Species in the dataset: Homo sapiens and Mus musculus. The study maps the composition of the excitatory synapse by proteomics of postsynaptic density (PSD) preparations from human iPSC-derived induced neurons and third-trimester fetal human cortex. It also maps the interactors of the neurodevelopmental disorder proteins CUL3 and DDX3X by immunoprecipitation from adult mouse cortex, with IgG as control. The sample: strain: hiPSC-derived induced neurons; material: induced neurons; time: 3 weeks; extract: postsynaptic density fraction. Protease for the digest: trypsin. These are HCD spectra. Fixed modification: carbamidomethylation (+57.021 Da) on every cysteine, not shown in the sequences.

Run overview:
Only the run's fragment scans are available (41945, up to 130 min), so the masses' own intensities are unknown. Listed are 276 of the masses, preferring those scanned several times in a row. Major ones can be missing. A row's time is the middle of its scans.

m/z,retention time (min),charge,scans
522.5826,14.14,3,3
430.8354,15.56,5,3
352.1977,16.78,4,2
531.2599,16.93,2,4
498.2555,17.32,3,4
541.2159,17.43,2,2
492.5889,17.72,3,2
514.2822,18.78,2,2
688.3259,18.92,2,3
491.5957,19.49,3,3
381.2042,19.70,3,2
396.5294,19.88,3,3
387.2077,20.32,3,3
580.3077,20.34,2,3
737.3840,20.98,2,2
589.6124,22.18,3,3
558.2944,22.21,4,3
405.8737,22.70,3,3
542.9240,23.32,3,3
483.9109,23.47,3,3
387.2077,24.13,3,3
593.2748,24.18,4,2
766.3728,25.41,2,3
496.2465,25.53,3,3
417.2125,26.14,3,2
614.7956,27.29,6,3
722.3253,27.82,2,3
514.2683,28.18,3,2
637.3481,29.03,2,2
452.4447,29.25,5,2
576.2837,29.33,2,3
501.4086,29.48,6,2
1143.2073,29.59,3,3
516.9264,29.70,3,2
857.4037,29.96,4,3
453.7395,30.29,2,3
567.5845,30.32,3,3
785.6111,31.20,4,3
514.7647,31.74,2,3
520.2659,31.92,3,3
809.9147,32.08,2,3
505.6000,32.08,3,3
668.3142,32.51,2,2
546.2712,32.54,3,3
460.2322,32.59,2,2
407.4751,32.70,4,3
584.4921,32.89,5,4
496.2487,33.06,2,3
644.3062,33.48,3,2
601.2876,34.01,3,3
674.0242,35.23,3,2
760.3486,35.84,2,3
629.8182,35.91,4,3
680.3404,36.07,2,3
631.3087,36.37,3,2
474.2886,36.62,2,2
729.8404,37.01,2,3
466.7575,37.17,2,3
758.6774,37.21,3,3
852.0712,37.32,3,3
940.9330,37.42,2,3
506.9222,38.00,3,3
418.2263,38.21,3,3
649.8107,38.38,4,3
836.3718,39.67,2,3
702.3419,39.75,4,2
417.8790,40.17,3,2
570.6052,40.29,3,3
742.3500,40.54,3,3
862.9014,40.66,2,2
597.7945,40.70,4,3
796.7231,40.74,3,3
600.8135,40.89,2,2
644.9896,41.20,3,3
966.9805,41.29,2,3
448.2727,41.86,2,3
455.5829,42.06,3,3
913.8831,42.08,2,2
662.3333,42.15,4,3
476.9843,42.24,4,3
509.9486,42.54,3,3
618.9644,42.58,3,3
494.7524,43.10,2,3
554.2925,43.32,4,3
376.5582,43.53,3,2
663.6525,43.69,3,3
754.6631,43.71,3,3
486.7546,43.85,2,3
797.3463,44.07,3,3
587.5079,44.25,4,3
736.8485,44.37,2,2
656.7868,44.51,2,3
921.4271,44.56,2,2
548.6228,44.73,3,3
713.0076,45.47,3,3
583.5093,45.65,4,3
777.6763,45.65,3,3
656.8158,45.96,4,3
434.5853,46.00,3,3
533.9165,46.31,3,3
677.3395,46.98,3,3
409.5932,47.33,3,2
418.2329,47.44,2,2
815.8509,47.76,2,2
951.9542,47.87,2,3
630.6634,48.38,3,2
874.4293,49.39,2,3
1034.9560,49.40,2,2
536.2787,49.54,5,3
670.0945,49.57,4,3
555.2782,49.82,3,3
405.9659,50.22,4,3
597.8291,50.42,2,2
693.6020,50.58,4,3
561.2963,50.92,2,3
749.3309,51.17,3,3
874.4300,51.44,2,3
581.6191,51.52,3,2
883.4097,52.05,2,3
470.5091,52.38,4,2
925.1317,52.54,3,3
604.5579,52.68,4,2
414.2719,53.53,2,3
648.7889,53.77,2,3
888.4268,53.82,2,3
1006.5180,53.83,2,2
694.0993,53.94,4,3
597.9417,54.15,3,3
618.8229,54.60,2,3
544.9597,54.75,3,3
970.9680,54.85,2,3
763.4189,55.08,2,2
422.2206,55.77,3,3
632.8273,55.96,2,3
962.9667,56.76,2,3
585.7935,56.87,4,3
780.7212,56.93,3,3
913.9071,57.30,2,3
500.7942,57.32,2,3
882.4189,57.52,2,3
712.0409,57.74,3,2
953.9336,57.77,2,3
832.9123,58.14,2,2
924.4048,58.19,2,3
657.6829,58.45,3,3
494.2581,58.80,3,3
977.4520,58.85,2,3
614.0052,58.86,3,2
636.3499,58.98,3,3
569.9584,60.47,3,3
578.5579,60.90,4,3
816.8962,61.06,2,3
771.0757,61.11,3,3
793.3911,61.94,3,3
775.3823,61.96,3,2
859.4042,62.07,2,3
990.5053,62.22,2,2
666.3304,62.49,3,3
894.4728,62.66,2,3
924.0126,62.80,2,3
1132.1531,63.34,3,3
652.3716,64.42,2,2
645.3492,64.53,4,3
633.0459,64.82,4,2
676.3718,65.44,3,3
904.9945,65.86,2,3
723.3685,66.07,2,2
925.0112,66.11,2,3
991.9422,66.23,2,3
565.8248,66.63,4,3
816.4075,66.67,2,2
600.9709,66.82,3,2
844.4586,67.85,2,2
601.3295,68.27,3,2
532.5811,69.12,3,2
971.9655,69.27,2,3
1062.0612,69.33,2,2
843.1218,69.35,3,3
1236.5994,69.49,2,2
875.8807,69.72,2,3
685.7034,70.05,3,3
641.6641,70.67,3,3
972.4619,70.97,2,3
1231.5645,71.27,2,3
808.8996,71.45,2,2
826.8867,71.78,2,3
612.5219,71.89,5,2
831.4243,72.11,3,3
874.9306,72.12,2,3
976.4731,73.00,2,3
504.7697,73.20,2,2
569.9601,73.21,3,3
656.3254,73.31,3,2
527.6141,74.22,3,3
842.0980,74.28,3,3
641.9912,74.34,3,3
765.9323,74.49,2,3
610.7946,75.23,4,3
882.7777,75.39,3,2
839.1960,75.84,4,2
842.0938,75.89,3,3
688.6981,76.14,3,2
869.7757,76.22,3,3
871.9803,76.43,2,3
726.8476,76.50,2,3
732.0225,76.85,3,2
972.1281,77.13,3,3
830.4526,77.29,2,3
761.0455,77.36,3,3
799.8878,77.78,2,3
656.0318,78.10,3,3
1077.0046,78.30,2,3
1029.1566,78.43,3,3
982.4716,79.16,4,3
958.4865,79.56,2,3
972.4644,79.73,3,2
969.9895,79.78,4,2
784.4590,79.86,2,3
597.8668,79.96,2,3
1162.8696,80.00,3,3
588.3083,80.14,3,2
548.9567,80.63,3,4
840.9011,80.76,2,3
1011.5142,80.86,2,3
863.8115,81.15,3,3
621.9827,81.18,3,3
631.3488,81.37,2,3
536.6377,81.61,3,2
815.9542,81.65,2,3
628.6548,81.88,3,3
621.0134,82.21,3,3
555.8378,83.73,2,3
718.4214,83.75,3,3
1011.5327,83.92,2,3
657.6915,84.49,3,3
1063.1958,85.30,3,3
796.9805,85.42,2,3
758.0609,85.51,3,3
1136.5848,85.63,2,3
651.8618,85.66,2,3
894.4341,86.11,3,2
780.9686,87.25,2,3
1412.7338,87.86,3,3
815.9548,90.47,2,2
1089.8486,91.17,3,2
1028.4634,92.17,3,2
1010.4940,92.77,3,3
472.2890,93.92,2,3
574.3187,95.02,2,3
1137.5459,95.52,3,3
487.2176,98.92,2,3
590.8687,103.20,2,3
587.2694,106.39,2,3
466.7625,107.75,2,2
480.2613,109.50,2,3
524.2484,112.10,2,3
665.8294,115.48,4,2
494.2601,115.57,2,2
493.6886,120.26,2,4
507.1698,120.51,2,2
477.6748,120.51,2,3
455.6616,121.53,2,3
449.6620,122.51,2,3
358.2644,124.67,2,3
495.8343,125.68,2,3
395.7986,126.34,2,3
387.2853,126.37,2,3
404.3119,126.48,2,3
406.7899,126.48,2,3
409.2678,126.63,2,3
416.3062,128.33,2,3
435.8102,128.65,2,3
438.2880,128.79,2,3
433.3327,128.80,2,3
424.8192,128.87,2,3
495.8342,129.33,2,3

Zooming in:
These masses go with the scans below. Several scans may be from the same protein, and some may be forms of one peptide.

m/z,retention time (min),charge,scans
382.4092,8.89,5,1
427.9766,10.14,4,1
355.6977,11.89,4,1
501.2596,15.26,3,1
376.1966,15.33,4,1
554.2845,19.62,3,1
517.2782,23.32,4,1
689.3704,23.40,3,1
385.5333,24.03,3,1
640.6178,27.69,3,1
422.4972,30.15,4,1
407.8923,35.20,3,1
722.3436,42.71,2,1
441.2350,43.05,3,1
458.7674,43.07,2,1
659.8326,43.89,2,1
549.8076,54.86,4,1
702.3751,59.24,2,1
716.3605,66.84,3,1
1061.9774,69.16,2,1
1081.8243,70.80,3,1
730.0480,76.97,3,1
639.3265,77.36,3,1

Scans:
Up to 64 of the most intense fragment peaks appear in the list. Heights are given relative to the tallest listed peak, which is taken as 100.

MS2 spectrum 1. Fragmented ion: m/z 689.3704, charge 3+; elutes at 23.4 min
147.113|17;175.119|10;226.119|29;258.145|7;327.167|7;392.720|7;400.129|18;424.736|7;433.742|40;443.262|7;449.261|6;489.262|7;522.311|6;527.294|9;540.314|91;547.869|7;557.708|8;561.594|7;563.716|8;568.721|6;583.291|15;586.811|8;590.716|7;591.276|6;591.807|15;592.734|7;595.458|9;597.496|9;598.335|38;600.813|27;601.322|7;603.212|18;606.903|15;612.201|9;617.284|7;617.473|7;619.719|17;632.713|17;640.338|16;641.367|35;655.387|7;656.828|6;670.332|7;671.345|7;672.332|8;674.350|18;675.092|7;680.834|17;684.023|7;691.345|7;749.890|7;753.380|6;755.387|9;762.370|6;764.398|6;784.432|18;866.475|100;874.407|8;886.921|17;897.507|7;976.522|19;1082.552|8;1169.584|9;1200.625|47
Leading candidate: AIRGEKELSSEPQTPPAQK (99%)
Source protein: Microtubule-associated protein 1A (MAP1A, P78559)
Fragment ions:
| m/z | ion |
|---|---|
| 147.113 | y1+ |
| 226.119 | int PQ |
| 258.145 | y2-NH3+ |
| 327.167 | int PQT |
| 392.720 | b7++ |
| 424.736 | y8-H2O++ |
| 433.742 | y8++ |
| 443.262 | y4+ |
| 449.261 | b8++ |
| 489.262 | y9-H2O++ |
| 527.294 | b5+ |
| 540.314 | y5+ |
| 591.807 | b11-H2O++ |
| 600.813 | b11++ |
| 640.338 | b12-H2O++ |
| 641.367 | y6+ |
| 655.387 | b6+ |
| 755.387 | b14-NH3++ |
| 784.432 | b7+ |
| 866.475 | y8+ |
| 897.507 | b8+ |
| 1082.552 | y10+ |
| 1169.584 | y11+ |
| 1200.625 | b11+ |

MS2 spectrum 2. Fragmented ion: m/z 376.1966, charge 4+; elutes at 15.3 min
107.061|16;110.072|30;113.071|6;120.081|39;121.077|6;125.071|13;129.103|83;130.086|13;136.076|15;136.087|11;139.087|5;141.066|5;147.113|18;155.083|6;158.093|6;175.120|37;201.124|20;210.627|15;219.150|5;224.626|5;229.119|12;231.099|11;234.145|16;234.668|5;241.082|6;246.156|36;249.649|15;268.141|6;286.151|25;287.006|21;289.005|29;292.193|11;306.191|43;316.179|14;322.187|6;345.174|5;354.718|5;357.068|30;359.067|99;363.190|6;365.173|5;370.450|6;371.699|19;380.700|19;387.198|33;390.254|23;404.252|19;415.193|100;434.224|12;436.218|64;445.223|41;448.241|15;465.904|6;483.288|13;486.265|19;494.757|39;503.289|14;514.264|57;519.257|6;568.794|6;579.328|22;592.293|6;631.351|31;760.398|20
Leading candidate: REEVVEEGAKEAR (99%)
Source protein: Microtubule-associated protein 1A (MAP1A, P78559)
Fragment ions:
| m/z | ion |
|---|---|
| 158.093 | y1-NH3+ |
| 175.120 | y1+ |
| 201.124 | int EV-CO |
| 229.119 | int EV |
| 246.156 | y2+ |
| 268.141 | b2-H2O+ |
| 286.151 | b2+ |
| 316.179 | y6++ |
| 363.190 | y10+++ |
| 371.699 | parent-H2O++++ |
| 380.700 | y7++ |
| 387.198 | a3+ |
| 415.193 | b3+ |
| 436.218 | b7++ |
| 445.223 | y8++ |
| 486.265 | y4-NH3+ |
| 494.757 | y9++ |
| 503.289 | y4+ |
| 514.264 | b4+ |
| 631.351 | y6+ |
| 760.398 | y7+ |

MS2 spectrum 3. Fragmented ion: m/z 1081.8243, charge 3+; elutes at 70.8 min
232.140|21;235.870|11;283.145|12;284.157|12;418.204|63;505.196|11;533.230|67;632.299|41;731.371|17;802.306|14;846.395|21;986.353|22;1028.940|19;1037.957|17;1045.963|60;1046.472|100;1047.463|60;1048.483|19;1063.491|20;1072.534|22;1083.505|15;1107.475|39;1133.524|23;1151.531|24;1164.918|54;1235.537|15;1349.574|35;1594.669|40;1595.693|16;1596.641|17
Leading candidate: unknown

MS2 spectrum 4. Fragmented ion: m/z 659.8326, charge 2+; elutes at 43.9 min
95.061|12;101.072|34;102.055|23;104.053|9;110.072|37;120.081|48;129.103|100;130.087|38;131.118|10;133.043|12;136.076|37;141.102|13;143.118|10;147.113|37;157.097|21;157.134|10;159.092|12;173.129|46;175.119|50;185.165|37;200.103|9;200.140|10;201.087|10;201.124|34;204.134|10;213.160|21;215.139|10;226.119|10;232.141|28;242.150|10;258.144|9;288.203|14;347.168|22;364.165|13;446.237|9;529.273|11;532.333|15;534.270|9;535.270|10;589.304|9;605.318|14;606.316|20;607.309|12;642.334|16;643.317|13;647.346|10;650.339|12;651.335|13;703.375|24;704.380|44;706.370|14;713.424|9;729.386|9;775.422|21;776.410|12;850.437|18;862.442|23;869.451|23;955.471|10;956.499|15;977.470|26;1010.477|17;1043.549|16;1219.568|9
Leading candidate: VGGQDSAGDLMIR (90%)
Source protein: Contactin-4 (CNTN4, Q8IWV2)
Fragment ions:
| m/z | ion |
|---|---|
| 101.072 | imm(Q) |
| 104.053 | imm(M) |
| 129.103 | a2+ |
| 157.097 | b2+ |
| 175.119 | y1+ |
| 288.203 | y2+ |
| 532.333 | y4+ |
| 647.346 | y5+ |
| 704.380 | y6+ |
| 775.422 | y7+ |
| 862.442 | y8+ |
| 977.470 | y9+ |
| 1219.568 | y12+ |

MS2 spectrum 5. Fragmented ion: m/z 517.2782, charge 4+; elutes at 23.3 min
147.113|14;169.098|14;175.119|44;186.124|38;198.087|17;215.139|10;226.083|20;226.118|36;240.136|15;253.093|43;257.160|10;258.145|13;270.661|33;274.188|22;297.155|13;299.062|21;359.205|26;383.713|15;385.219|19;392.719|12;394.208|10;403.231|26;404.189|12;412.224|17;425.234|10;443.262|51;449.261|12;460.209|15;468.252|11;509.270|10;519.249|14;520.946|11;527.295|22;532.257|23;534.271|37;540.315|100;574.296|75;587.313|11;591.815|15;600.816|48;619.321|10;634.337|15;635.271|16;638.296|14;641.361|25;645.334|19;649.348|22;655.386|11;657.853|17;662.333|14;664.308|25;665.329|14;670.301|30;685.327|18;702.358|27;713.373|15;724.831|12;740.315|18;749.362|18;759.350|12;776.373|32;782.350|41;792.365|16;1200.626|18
Same neutral mass as scan 1, at another charge and at about the same time. Recurring here: scan 1's b7++, b8++, b11+, b11++, y1+, y4+, y5+ and y6+.
Leading candidate: AIRGEKELSSEPQTPPAQK (99%)
Source protein: Microtubule-associated protein 1A (MAP1A, P78559)
Fragment ions:
| m/z | ion |
|---|---|
| 147.113 | y1+ |
| 258.145 | y2-NH3+ |
| 270.661 | y5++ |
| 297.155 | int PAQ |
| 383.713 | b7-H2O++ |
| 385.219 | y7++ |
| 392.719 | b7++ |
| 394.208 | int PPAQ |
| 443.262 | y4+ |
| 449.261 | b8++ |
| 527.295 | b5+ |
| 540.315 | y5+ |
| 574.296 | b16+++ |
| 591.815 | b11-H2O++ |
| 600.816 | b11++ |
| 641.361 | y6+ |
| 649.348 | b12++ |
| 655.386 | b6+ |
| 713.373 | b13++ |
| 1200.626 | b11+ |
Likely interfering peptide: KQQM(ox)LENQMEVR, 3+, precursor 517.25. Ions: y1+ 175.119, b2+ 257.160, y2+ 274.188, y3+ 403.231, b4+ 532.257, y4+ 534.271, y5+ 662.333, y6+ 776.373

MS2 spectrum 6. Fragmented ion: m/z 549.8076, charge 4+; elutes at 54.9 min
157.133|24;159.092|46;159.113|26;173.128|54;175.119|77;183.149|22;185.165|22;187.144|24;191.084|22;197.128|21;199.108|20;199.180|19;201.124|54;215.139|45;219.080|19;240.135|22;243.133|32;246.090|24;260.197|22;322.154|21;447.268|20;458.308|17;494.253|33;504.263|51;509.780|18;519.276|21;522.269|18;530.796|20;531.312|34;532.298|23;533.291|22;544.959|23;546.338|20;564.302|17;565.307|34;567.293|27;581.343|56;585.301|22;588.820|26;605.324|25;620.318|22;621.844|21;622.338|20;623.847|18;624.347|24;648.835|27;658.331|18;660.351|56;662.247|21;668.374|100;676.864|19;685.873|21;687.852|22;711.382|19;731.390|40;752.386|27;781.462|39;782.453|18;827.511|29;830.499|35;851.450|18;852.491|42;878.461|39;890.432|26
Leading candidate: QKQPEIGPASVMVGNLVSGKR isolated at M+1 (65%)
Source protein: Disco-interacting protein 2 homolog C (DIP2C, Q9Y2E4), if the peptide is right
Fragment ions:
| m/z | ion |
|---|---|
| 175.119 | y1+ |
| 240.135 | b2-NH3+ |
| 447.268 | y4+ |
| 530.796 | y10++ |
| 546.338 | y5+ |
| 623.847 | y12++ |
| 624.347 | y12++ isotope |
| 830.499 | y8+ |
| 878.461 | b8+ |

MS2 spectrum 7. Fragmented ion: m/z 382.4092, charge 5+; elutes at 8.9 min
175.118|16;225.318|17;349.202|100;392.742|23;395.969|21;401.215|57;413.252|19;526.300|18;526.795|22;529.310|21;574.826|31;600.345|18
Leading candidate: AKESSEKPPEKPAKPER (99%)
Source protein: Microtubule-associated protein 1A (MAP1A, P78559)
Fragment ions:
| m/z | ion |
|---|---|
| 175.118 | y1+ |
| 349.202 | y6++ |
| 401.215 | y3+ |
| 413.252 | y7++ |
| 526.300 | y9++ |
| 529.310 | y4+ |
| 574.826 | y10++ |
| 600.345 | y5+ |

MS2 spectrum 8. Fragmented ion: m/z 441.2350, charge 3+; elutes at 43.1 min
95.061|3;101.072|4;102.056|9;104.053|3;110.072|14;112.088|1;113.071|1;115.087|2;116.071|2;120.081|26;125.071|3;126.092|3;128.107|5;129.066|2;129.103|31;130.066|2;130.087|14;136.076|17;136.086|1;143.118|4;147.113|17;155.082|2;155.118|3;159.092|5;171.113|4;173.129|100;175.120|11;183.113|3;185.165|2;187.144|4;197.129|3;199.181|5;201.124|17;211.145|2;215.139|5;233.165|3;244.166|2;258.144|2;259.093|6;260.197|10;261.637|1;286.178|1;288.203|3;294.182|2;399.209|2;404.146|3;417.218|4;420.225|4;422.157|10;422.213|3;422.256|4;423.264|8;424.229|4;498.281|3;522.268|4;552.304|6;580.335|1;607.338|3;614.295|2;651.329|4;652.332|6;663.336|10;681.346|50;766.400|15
Leading candidate: not identified

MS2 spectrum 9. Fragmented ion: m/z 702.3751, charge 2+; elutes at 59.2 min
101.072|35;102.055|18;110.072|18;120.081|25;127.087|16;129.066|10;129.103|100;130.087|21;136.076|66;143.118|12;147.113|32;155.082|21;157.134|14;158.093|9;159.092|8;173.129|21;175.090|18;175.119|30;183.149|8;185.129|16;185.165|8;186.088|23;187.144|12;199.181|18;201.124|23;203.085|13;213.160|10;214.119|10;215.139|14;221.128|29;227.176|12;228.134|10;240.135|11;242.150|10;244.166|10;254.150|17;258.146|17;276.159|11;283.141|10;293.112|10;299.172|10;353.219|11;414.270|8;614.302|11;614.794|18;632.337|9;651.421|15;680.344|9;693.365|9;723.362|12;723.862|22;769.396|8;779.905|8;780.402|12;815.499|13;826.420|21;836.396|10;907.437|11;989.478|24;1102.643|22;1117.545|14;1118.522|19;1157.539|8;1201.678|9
Leading candidate: AMEEKLEALLEK (90%)
Source protein: Microtubule-associated protein 1A (MAP1A, P78559)
Fragment ions:
| m/z | ion |
|---|---|
| 102.055 | imm(E) |
| 129.103 | y1-H2O+ |
| 130.087 | y1-NH3+ |
| 147.113 | y1+ |
| 175.090 | a2+ |
| 203.085 | b2+ |
| 258.146 | y2-H2O+ |
| 276.159 | y2+ |
| 693.365 | parent-H2O++ |
| 815.499 | y7+ |
| 1201.678 | y10+ |

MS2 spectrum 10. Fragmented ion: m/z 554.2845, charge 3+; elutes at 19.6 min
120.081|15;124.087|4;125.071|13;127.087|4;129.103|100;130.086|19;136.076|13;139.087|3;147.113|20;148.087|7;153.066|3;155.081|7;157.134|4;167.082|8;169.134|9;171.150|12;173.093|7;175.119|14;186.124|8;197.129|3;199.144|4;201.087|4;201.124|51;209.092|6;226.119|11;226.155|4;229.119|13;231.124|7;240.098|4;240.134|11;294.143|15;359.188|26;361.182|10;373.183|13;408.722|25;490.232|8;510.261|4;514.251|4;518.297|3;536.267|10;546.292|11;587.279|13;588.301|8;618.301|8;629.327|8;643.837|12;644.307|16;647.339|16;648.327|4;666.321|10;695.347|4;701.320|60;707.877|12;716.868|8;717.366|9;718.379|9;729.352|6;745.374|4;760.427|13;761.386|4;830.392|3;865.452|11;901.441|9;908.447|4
Leading candidate: DLEQKDTALEQKDK (99%)
Source protein: Microtubule-associated protein 1A (MAP1A, P78559)
Fragment ions:
| m/z | ion |
|---|---|
| 129.103 | y1-H2O+ |
| 130.086 | y1-NH3+ |
| 147.113 | y1+ |
| 201.124 | a2+ |
| 229.119 | b2+ |
| 518.297 | y4+ |
| 629.327 | y5-H2O+ |
| 643.837 | y11-NH3++ |
| 647.339 | y5+ |
| 716.868 | y12++ |
| 717.366 | y12++ isotope |
| 729.352 | b6+ |
| 760.427 | y6+ |
| 830.392 | b7+ |
| 901.441 | b8+ |

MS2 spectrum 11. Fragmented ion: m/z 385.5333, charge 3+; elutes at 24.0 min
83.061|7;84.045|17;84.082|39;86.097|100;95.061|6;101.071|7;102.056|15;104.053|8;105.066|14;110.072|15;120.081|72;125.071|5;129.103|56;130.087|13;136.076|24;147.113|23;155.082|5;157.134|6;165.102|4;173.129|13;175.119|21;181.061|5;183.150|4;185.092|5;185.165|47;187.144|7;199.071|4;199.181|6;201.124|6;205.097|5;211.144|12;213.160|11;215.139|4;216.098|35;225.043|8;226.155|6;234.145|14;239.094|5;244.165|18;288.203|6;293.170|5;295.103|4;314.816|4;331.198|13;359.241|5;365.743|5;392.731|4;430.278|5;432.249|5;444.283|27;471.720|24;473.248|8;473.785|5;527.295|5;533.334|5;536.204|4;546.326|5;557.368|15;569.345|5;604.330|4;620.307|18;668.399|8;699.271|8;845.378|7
Leading candidate: VLPGDHEYPK (90%)
Source protein: Trafficking protein particle complex subunit 11 (TRAPPC11, Q7Z392)
Fragment ions:
| m/z | ion |
|---|---|
| 84.045 | imm(E-H2O) |
| 84.082 | imm(K-NH3) |
| 86.097 | imm(L/I) |
| 102.056 | imm(E) |
| 110.072 | imm(H) |
| 129.103 | y1-H2O+ |
| 130.087 | y1-NH3+ |
| 136.076 | imm(Y) |
| 147.113 | y1+ |
| 185.165 | a2+ |
| 213.160 | b2+ |
| 226.155 | y2-H2O+ |
| 244.165 | y2+ |
| 314.816 | y8+++ |
| 471.720 | y8++ |
| 699.271 | int PGDHEY |
| 845.378 | y7+ |

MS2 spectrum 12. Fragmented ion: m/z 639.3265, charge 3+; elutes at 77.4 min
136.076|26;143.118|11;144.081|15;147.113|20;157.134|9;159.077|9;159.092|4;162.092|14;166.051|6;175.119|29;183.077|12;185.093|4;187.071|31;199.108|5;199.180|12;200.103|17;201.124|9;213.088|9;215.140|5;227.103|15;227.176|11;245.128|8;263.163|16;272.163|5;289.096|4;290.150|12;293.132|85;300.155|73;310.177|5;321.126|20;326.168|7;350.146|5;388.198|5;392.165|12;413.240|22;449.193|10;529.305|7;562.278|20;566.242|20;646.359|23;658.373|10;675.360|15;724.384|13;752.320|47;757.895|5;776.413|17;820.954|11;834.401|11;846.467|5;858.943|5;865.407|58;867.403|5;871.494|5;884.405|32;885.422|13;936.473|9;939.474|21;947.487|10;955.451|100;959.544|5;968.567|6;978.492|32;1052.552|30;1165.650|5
Leading candidate: AQTTPDHILYTLLNCR (50%); alternatively AQTTPDHLLYTLLNCR (50%)
Source protein: Disco-interacting protein 2 homolog C (DIP2C, Q9Y2E4)
Fragment ions (first sequence):
| m/z | ion |
|---|---|
| 136.076 | imm(Y) |
| 175.119 | y1+ |
| 183.077 | b2-NH3+ |
| 200.103 | b2+ |
| 449.193 | y3+ |
| 562.278 | y4+ |
| 675.360 | y5+ |
| 757.895 | y12++ |
| 776.413 | y6+ |
| 858.943 | y14++ |
| 939.474 | y7+ |
| 1052.552 | y8+ |
| 1165.650 | y9+ |
Likely interfering peptide: DALLLWCQMK, 2+, precursor 639.32. Ions: y1+ 147.113, b2+ 187.071, b3+ 300.155, b4+ 413.240, y4+ 566.242, y5+ 752.320, y6+ 865.407, y7+ 978.492

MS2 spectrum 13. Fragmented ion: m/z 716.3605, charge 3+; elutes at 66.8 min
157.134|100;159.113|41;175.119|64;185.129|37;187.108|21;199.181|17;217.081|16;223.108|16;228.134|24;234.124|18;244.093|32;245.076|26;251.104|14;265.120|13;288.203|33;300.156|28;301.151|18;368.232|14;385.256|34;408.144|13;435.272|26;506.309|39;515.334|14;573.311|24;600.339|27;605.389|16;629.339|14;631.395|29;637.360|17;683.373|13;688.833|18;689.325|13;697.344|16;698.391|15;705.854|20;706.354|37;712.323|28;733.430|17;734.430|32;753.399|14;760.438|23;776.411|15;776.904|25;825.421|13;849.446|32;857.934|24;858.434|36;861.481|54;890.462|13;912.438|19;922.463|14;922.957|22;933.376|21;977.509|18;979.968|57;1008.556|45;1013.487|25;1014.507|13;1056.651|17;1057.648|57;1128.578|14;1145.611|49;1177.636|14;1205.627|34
Leading candidate: none found

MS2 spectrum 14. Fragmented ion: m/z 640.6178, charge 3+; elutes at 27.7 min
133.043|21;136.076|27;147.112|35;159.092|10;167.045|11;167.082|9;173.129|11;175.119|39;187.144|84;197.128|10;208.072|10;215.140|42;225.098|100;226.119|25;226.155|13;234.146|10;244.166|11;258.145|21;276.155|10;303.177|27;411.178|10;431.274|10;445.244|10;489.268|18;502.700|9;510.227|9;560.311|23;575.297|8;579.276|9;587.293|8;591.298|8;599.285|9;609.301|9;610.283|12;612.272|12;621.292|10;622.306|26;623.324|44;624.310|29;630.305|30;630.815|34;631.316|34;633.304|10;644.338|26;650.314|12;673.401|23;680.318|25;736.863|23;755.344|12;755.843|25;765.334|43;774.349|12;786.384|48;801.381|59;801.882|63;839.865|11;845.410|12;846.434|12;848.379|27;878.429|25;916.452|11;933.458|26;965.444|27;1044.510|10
Leading candidate: SHWDDSTSDSELEKGAR (99%)
Source protein: Microtubule-associated protein 1A (MAP1A, P78559)
Fragment ions:
| m/z | ion |
|---|---|
| 159.092 | imm(W) |
| 175.119 | y1+ |
| 225.098 | b2+ |
| 303.177 | y3+ |
| 411.178 | b3+ |
| 431.274 | y4+ |
| 445.244 | y8++ |
| 560.311 | y5+ |
| 673.401 | y6+ |
| 755.344 | y14++ |
| 839.865 | y15-NH3++ |
| 848.379 | y15++ |

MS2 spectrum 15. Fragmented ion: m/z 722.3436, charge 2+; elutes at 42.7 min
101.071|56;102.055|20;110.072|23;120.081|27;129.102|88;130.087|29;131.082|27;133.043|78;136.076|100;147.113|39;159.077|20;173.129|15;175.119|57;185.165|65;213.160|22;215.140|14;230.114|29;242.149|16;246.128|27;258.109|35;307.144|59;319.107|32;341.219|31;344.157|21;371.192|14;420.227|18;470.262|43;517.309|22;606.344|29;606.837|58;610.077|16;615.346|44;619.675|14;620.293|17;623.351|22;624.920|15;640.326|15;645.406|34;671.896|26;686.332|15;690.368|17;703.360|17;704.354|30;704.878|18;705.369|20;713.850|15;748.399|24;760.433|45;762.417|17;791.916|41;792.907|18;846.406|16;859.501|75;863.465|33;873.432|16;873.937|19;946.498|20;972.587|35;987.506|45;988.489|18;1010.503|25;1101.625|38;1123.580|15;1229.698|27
Leading candidate: SACLM(ox)TTQLICK isolated at M+2 (90%)
Source protein: Disco-interacting protein 2 homolog C (DIP2C, Q9Y2E4)
Fragment ions:
| m/z | ion |
|---|---|
| 101.071 | imm(Q) |
| 129.102 | y1-H2O+ |
| 130.087 | y1-NH3+ |
| 131.082 | a2+ |
| 133.043 | imm(C(cam)) |
| 147.113 | y1+ |
| 159.077 | b2+ |
| 307.144 | y2+ |
| 319.107 | b3+ |
| 420.227 | y3+ |
| 762.417 | y6+ |
| 863.465 | y7+ |
| 946.498 | y8-CH4SO+ |
| 1010.503 | y8+ |
| 1123.580 | y9+ |

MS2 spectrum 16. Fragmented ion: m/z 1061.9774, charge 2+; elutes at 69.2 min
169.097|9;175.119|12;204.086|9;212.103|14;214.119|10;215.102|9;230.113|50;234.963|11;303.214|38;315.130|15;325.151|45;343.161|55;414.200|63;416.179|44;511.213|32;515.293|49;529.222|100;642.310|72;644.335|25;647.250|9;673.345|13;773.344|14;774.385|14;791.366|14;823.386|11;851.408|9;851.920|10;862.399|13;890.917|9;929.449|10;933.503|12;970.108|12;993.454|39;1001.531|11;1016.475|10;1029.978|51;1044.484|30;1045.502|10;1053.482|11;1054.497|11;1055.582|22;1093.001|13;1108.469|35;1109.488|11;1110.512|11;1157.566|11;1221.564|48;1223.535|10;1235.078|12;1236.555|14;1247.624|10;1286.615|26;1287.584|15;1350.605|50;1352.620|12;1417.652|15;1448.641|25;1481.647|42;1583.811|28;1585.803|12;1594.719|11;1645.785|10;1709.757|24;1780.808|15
Leading candidate: (ac)-ATQADLMELDMAM(ox)EPDRK (99%)
Source protein: Catenin beta-1 (CTNNB1, P35222)
Fragment ions:
| m/z | ion |
|---|---|
| 212.103 | int TQ-H2O |
| 215.102 | b2+ |
| 230.113 | int TQ |
| 303.214 | y2+ |
| 315.130 | int QAD |
| 325.151 | b3-H2O+ |
| 343.161 | b3+ |
| 414.200 | b4+ |
| 416.179 | int TQAD |
| 511.213 | b5-H2O+ |
| 515.293 | y4+ |
| 529.222 | b5+ |
| 642.310 | b6+ |
| 644.335 | y5+ |
| 773.344 | b7+ |
| 791.366 | y6+ |
| 862.399 | y7+ |
| 890.917 | y15++ |
| 929.449 | y8-CH4SO+ |
| 993.454 | y8+ |
| 1029.978 | parent-CH4SO++ |
| 1044.484 | y9-CH4SO+ |
| 1053.482 | parent-NH3++ |
| 1108.469 | y9+ |
| 1157.566 | y10-CH4SO+ |
| 1221.564 | y10+ |
| 1350.605 | y11+ |
| 1417.652 | y12-CH4SO+ |
| 1481.647 | y12+ |
| 1594.719 | y13+ |
| 1709.757 | y14+ |
| 1780.808 | y15+ |

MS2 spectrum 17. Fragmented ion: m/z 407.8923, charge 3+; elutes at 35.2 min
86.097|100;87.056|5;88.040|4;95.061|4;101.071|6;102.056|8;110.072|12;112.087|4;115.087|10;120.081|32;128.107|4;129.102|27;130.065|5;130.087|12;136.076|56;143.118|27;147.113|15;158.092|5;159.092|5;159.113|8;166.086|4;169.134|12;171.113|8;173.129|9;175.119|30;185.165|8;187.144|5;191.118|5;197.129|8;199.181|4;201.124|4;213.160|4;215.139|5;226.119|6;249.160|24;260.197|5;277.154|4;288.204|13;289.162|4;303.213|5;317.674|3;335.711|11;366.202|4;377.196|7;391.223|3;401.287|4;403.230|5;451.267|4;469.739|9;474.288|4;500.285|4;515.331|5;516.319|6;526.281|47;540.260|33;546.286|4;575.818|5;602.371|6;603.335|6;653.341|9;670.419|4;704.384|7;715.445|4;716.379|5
Leading candidate: AVLSERDLYR (98%)
Source protein: A-kinase anchor protein 8-like (AKAP8L, Q9ULX6)
Fragment ions:
| m/z | ion |
|---|---|
| 86.097 | imm(L/I) |
| 88.040 | imm(D) |
| 102.056 | imm(E) |
| 112.087 | imm(R-NH3) |
| 136.076 | imm(Y) |
| 143.118 | a2+ |
| 158.092 | y1-NH3+ |
| 171.113 | b2+ |
| 173.129 | int LS-CO |
| 175.119 | y1+ |
| 185.165 | int VL-CO |
| 201.124 | int LS |
| 213.160 | int VL |
| 249.160 | int LY-CO |
| 277.154 | int LY |
| 377.196 | b7-H2O++ |
| 451.267 | y3+ |
| 469.739 | y7++ |
| 526.281 | y8++ |
| 575.818 | y9++ |
| 704.384 | y5-H2O+ |

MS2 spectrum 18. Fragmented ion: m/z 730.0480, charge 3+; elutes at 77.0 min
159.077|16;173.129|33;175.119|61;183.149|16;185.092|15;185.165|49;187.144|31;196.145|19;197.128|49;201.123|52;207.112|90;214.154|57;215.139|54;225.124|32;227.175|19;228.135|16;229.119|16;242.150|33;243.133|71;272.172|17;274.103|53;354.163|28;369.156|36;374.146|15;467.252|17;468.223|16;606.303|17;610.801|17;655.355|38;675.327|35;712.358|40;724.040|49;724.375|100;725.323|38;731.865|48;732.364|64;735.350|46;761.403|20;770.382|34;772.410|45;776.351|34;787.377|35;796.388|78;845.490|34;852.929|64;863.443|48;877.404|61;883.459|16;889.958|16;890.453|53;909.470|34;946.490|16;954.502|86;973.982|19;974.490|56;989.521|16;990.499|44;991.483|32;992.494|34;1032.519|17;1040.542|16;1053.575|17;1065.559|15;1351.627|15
Leading candidate: QIEILELEDLEKECSLAR (99%)
Source protein: Nuclear pore complex protein Nup160 (NUP160, Q12769)
Fragment ions:
| m/z | ion |
|---|---|
| 175.119 | y1+ |
| 214.154 | a2+ |
| 225.124 | b2-NH3+ |
| 242.150 | b2+ |
| 354.163 | b3-NH3+ |
| 467.252 | b4-NH3+ |
| 606.303 | y5+ |
| 610.801 | y10++ |
| 675.327 | y11++ |
| 724.040 | parent-H2O+++ |
| 724.375 | parent-NH3+++ |
| 731.865 | y12++ |
| 732.364 | y12++ isotope |
| 735.350 | y6+ |
| 787.377 | y13-H2O++ |
| 796.388 | y13++ |
| 852.929 | y14++ |
| 863.443 | y7+ |
| 909.470 | y15++ |
| 973.982 | y16++ |
| 992.494 | y8+ |
| 1065.559 | b9-H2O+ |

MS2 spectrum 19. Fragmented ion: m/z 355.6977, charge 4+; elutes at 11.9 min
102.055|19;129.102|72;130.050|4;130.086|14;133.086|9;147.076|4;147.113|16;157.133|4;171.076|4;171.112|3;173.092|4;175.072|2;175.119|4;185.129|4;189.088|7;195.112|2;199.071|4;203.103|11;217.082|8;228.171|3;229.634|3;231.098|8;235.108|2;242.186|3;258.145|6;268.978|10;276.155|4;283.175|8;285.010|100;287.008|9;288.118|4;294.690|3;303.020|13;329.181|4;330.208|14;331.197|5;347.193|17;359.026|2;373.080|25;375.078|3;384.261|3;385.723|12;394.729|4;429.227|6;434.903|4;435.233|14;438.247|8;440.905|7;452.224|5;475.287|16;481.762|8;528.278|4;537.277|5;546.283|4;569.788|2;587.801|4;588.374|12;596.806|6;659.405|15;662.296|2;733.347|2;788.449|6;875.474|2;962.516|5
Leading candidate: VKTESSEALKAEK (99%)
Source protein: Microtubule-associated protein 1A (MAP1A, P78559)
Fragment ions:
| m/z | ion |
|---|---|
| 102.055 | imm(E) |
| 129.102 | y1-H2O+ |
| 130.086 | y1-NH3+ |
| 147.113 | y1+ |
| 228.171 | b2+ |
| 229.634 | b4++ |
| 258.145 | y2-H2O+ |
| 276.155 | y2+ |
| 288.118 | int SEA |
| 294.690 | y5++ |
| 329.181 | y3-H2O+ |
| 330.208 | y6++ |
| 347.193 | y3+ |
| 384.261 | int ALKA |
| 385.723 | y7-H2O++ |
| 394.729 | y7++ |
| 438.247 | y8++ |
| 440.905 | y12+++ |
| 475.287 | y4+ |
| 481.762 | y9++ |
| 537.277 | y10-H2O++ |
| 546.283 | y10++ |
| 587.801 | y11-H2O++ |
| 588.374 | y5+ |
| 596.806 | y11++ |
| 659.405 | y6+ |
| 788.449 | y7+ |
| 962.516 | y9+ |

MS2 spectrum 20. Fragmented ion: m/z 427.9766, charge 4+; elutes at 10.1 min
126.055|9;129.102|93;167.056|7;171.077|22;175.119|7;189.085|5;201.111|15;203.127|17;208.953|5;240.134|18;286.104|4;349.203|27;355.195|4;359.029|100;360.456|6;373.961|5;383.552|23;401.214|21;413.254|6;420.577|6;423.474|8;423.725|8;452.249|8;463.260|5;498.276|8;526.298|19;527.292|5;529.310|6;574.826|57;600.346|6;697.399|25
Relative to scan 7, this peptide measures about 199.13 Da lighter. Recurring here: scan 7's y1+, y3+, y4+, y5+, y6++, y7++, y9++ and y10++.
Leading candidate: ESSEKPPEKPAKPER (99%)
Source protein: Microtubule-associated protein 1A (MAP1A, P78559)
Fragment ions:
| m/z | ion |
|---|---|
| 175.119 | y1+ |
| 189.085 | a2+ |
| 201.111 | y3++ |
| 286.104 | b3-H2O+ |
| 349.203 | y6++ |
| 355.195 | int EKP |
| 373.961 | y13++++ |
| 383.552 | y10+++ |
| 401.214 | y3+ |
| 413.254 | y7++ |
| 423.474 | parent-H2O++++ |
| 423.725 | parent-NH3++++ |
| 452.249 | int EKPP |
| 498.276 | y13+++ |
| 526.298 | y9++ |
| 527.292 | y14+++ |
| 529.310 | y4+ |
| 574.826 | y10++ |
| 600.346 | y5+ |
| 697.399 | y6+ |

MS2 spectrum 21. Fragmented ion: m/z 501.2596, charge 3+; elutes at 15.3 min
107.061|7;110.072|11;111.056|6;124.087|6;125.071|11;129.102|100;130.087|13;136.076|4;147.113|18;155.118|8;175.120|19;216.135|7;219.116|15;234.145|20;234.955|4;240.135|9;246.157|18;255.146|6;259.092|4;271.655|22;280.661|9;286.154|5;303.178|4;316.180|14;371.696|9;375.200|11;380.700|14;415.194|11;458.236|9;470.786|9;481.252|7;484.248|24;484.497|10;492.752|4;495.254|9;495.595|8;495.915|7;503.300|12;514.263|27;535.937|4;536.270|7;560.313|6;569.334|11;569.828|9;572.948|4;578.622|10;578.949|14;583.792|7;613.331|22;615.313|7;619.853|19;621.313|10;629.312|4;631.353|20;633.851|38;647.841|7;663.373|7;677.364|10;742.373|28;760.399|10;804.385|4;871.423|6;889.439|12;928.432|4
Same neutral mass as scan 2, at another charge and at about the same time. The peaks in common include that scan's b4+, y1+, y2+, y4+, y6+, y6++, y7+ and y7++.
Leading candidate: REEVVEEGAKEAR (99%)
Source protein: Microtubule-associated protein 1A (MAP1A, P78559)
Fragment ions:
| m/z | ion |
|---|---|
| 175.120 | y1+ |
| 246.157 | y2+ |
| 286.154 | b2+ |
| 316.180 | y6++ |
| 371.696 | b6++ |
| 375.200 | y3+ |
| 380.700 | y7++ |
| 415.194 | b3+ |
| 495.254 | parent-H2O+++ |
| 503.300 | y4+ |
| 514.263 | b4+ |
| 613.331 | b5+ |
| 631.353 | y6+ |
| 742.373 | b6+ |
| 760.399 | y7+ |
| 871.423 | b7+ |
| 889.439 | y8+ |
| 928.432 | b8+ |

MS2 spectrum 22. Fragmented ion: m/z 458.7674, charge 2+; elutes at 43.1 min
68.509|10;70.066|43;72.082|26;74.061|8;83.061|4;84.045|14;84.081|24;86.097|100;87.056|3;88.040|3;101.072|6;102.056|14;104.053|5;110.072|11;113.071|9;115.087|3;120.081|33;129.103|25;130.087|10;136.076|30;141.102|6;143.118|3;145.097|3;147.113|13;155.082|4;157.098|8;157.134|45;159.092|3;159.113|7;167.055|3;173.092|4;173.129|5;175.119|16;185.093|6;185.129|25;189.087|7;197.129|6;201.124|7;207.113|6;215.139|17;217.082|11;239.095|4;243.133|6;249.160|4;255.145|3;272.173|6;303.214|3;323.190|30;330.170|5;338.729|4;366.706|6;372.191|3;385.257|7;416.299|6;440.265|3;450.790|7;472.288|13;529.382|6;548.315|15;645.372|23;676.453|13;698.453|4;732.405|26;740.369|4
Leading candidate: AISPYLPR (99%)
Source protein: Vacuolar protein sorting-associated protein 41 homolog (VPS41, P49754)
Fragment ions:
| m/z | ion |
|---|---|
| 70.066 | imm(P) |
| 86.097 | imm(L/I) |
| 136.076 | imm(Y) |
| 157.098 | int SP-CO |
| 157.134 | a2+ |
| 173.129 | int IS-CO |
| 175.119 | y1+ |
| 185.093 | int SP |
| 185.129 | b2+ |
| 201.124 | int IS |
| 255.145 | y2-NH3+ |
| 272.173 | y2+ |
| 323.190 | y5++ |
| 366.706 | y6++ |
| 385.257 | y3+ |
| 548.315 | y4+ |
| 732.405 | y6+ |

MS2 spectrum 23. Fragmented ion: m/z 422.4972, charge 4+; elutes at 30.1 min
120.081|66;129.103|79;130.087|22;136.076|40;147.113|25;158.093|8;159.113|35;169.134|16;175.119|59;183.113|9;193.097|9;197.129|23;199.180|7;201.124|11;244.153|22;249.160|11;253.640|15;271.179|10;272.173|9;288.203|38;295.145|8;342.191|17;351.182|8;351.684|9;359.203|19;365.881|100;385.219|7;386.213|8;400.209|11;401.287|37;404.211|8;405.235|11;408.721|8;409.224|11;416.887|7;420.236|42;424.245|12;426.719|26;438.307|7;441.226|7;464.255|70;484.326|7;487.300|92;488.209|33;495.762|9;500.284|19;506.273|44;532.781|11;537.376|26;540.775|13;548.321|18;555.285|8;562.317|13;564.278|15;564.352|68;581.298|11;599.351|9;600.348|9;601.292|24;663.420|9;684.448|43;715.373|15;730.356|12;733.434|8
Leading candidate: RLDREEKPVYILR (99%)
Source protein: Cadherin-6 (CDH6, P55285)
Fragment ions:
| m/z | ion |
|---|---|
| 136.076 | imm(Y) |
| 158.093 | y1-NH3+ |
| 175.119 | y1+ |
| 271.179 | y2-NH3+ |
| 288.203 | y2+ |
| 342.191 | b8+++ |
| 385.219 | b3+ |
| 400.209 | b6++ |
| 401.287 | y3+ |
| 464.255 | b7++ |
| 562.317 | b9++ |
| 564.352 | y4+ |
| 663.420 | y5+ |

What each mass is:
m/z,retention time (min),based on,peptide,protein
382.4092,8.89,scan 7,AKESSEKPPEKPAKPER,MAP1A
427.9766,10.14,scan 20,ESSEKPPEKPAKPER,MAP1A
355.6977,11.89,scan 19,VKTESSEALKAEK,MAP1A
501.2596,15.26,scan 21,REEVVEEGAKEAR,MAP1A
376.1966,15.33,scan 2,REEVVEEGAKEAR,MAP1A
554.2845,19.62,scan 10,DLEQKDTALEQKDK,MAP1A
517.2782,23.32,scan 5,AIRGEKELSSEPQTPPAQK,MAP1A
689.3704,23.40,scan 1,AIRGEKELSSEPQTPPAQK,MAP1A
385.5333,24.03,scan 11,VLPGDHEYPK,TRAPPC11
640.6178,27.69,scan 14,SHWDDSTSDSELEKGAR,MAP1A
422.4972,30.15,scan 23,RLDREEKPVYILR,CDH6
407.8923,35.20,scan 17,AVLSERDLYR,AKAP8L
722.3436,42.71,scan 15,SACLM(ox)TTQLICK isolated at M+2,DIP2C
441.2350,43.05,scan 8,no label,-
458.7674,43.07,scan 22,AISPYLPR,VPS41
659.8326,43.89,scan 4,VGGQDSAGDLMIR,CNTN4
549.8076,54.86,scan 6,QKQPEIGPASVMVGNLVSGKR isolated at M+1 (uncertain),"DIP2C, if the peptide is right"
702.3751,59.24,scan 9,AMEEKLEALLEK,MAP1A
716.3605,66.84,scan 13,no label,-
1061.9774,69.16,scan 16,(ac)-ATQADLMELDMAM(ox)EPDRK,CTNNB1
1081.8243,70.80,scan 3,no label,-
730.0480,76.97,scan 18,QIEILELEDLEKECSLAR,NUP160
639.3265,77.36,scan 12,AQTTPDHILYTLLNCR (I or L uncertain),DIP2C

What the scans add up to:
- Scans 1, 2, 5, 7, 9, 10, 14, 19, 20 and 21: 8 peptides of Microtubule-associated protein 1A (MAP1A, P78559). These scans cover residues 337-349, 363-392, 491-509, 1414-1427, 1606-1617 and 2099-2115 of its 2803 residues.
- Scans 12 and 15: 2 peptides of Disco-interacting protein 2 homolog C (DIP2C, Q9Y2E4). These scans cover residues 980-995 and 1081-1092 of its 1556 residues. Scan 6 may belong here too.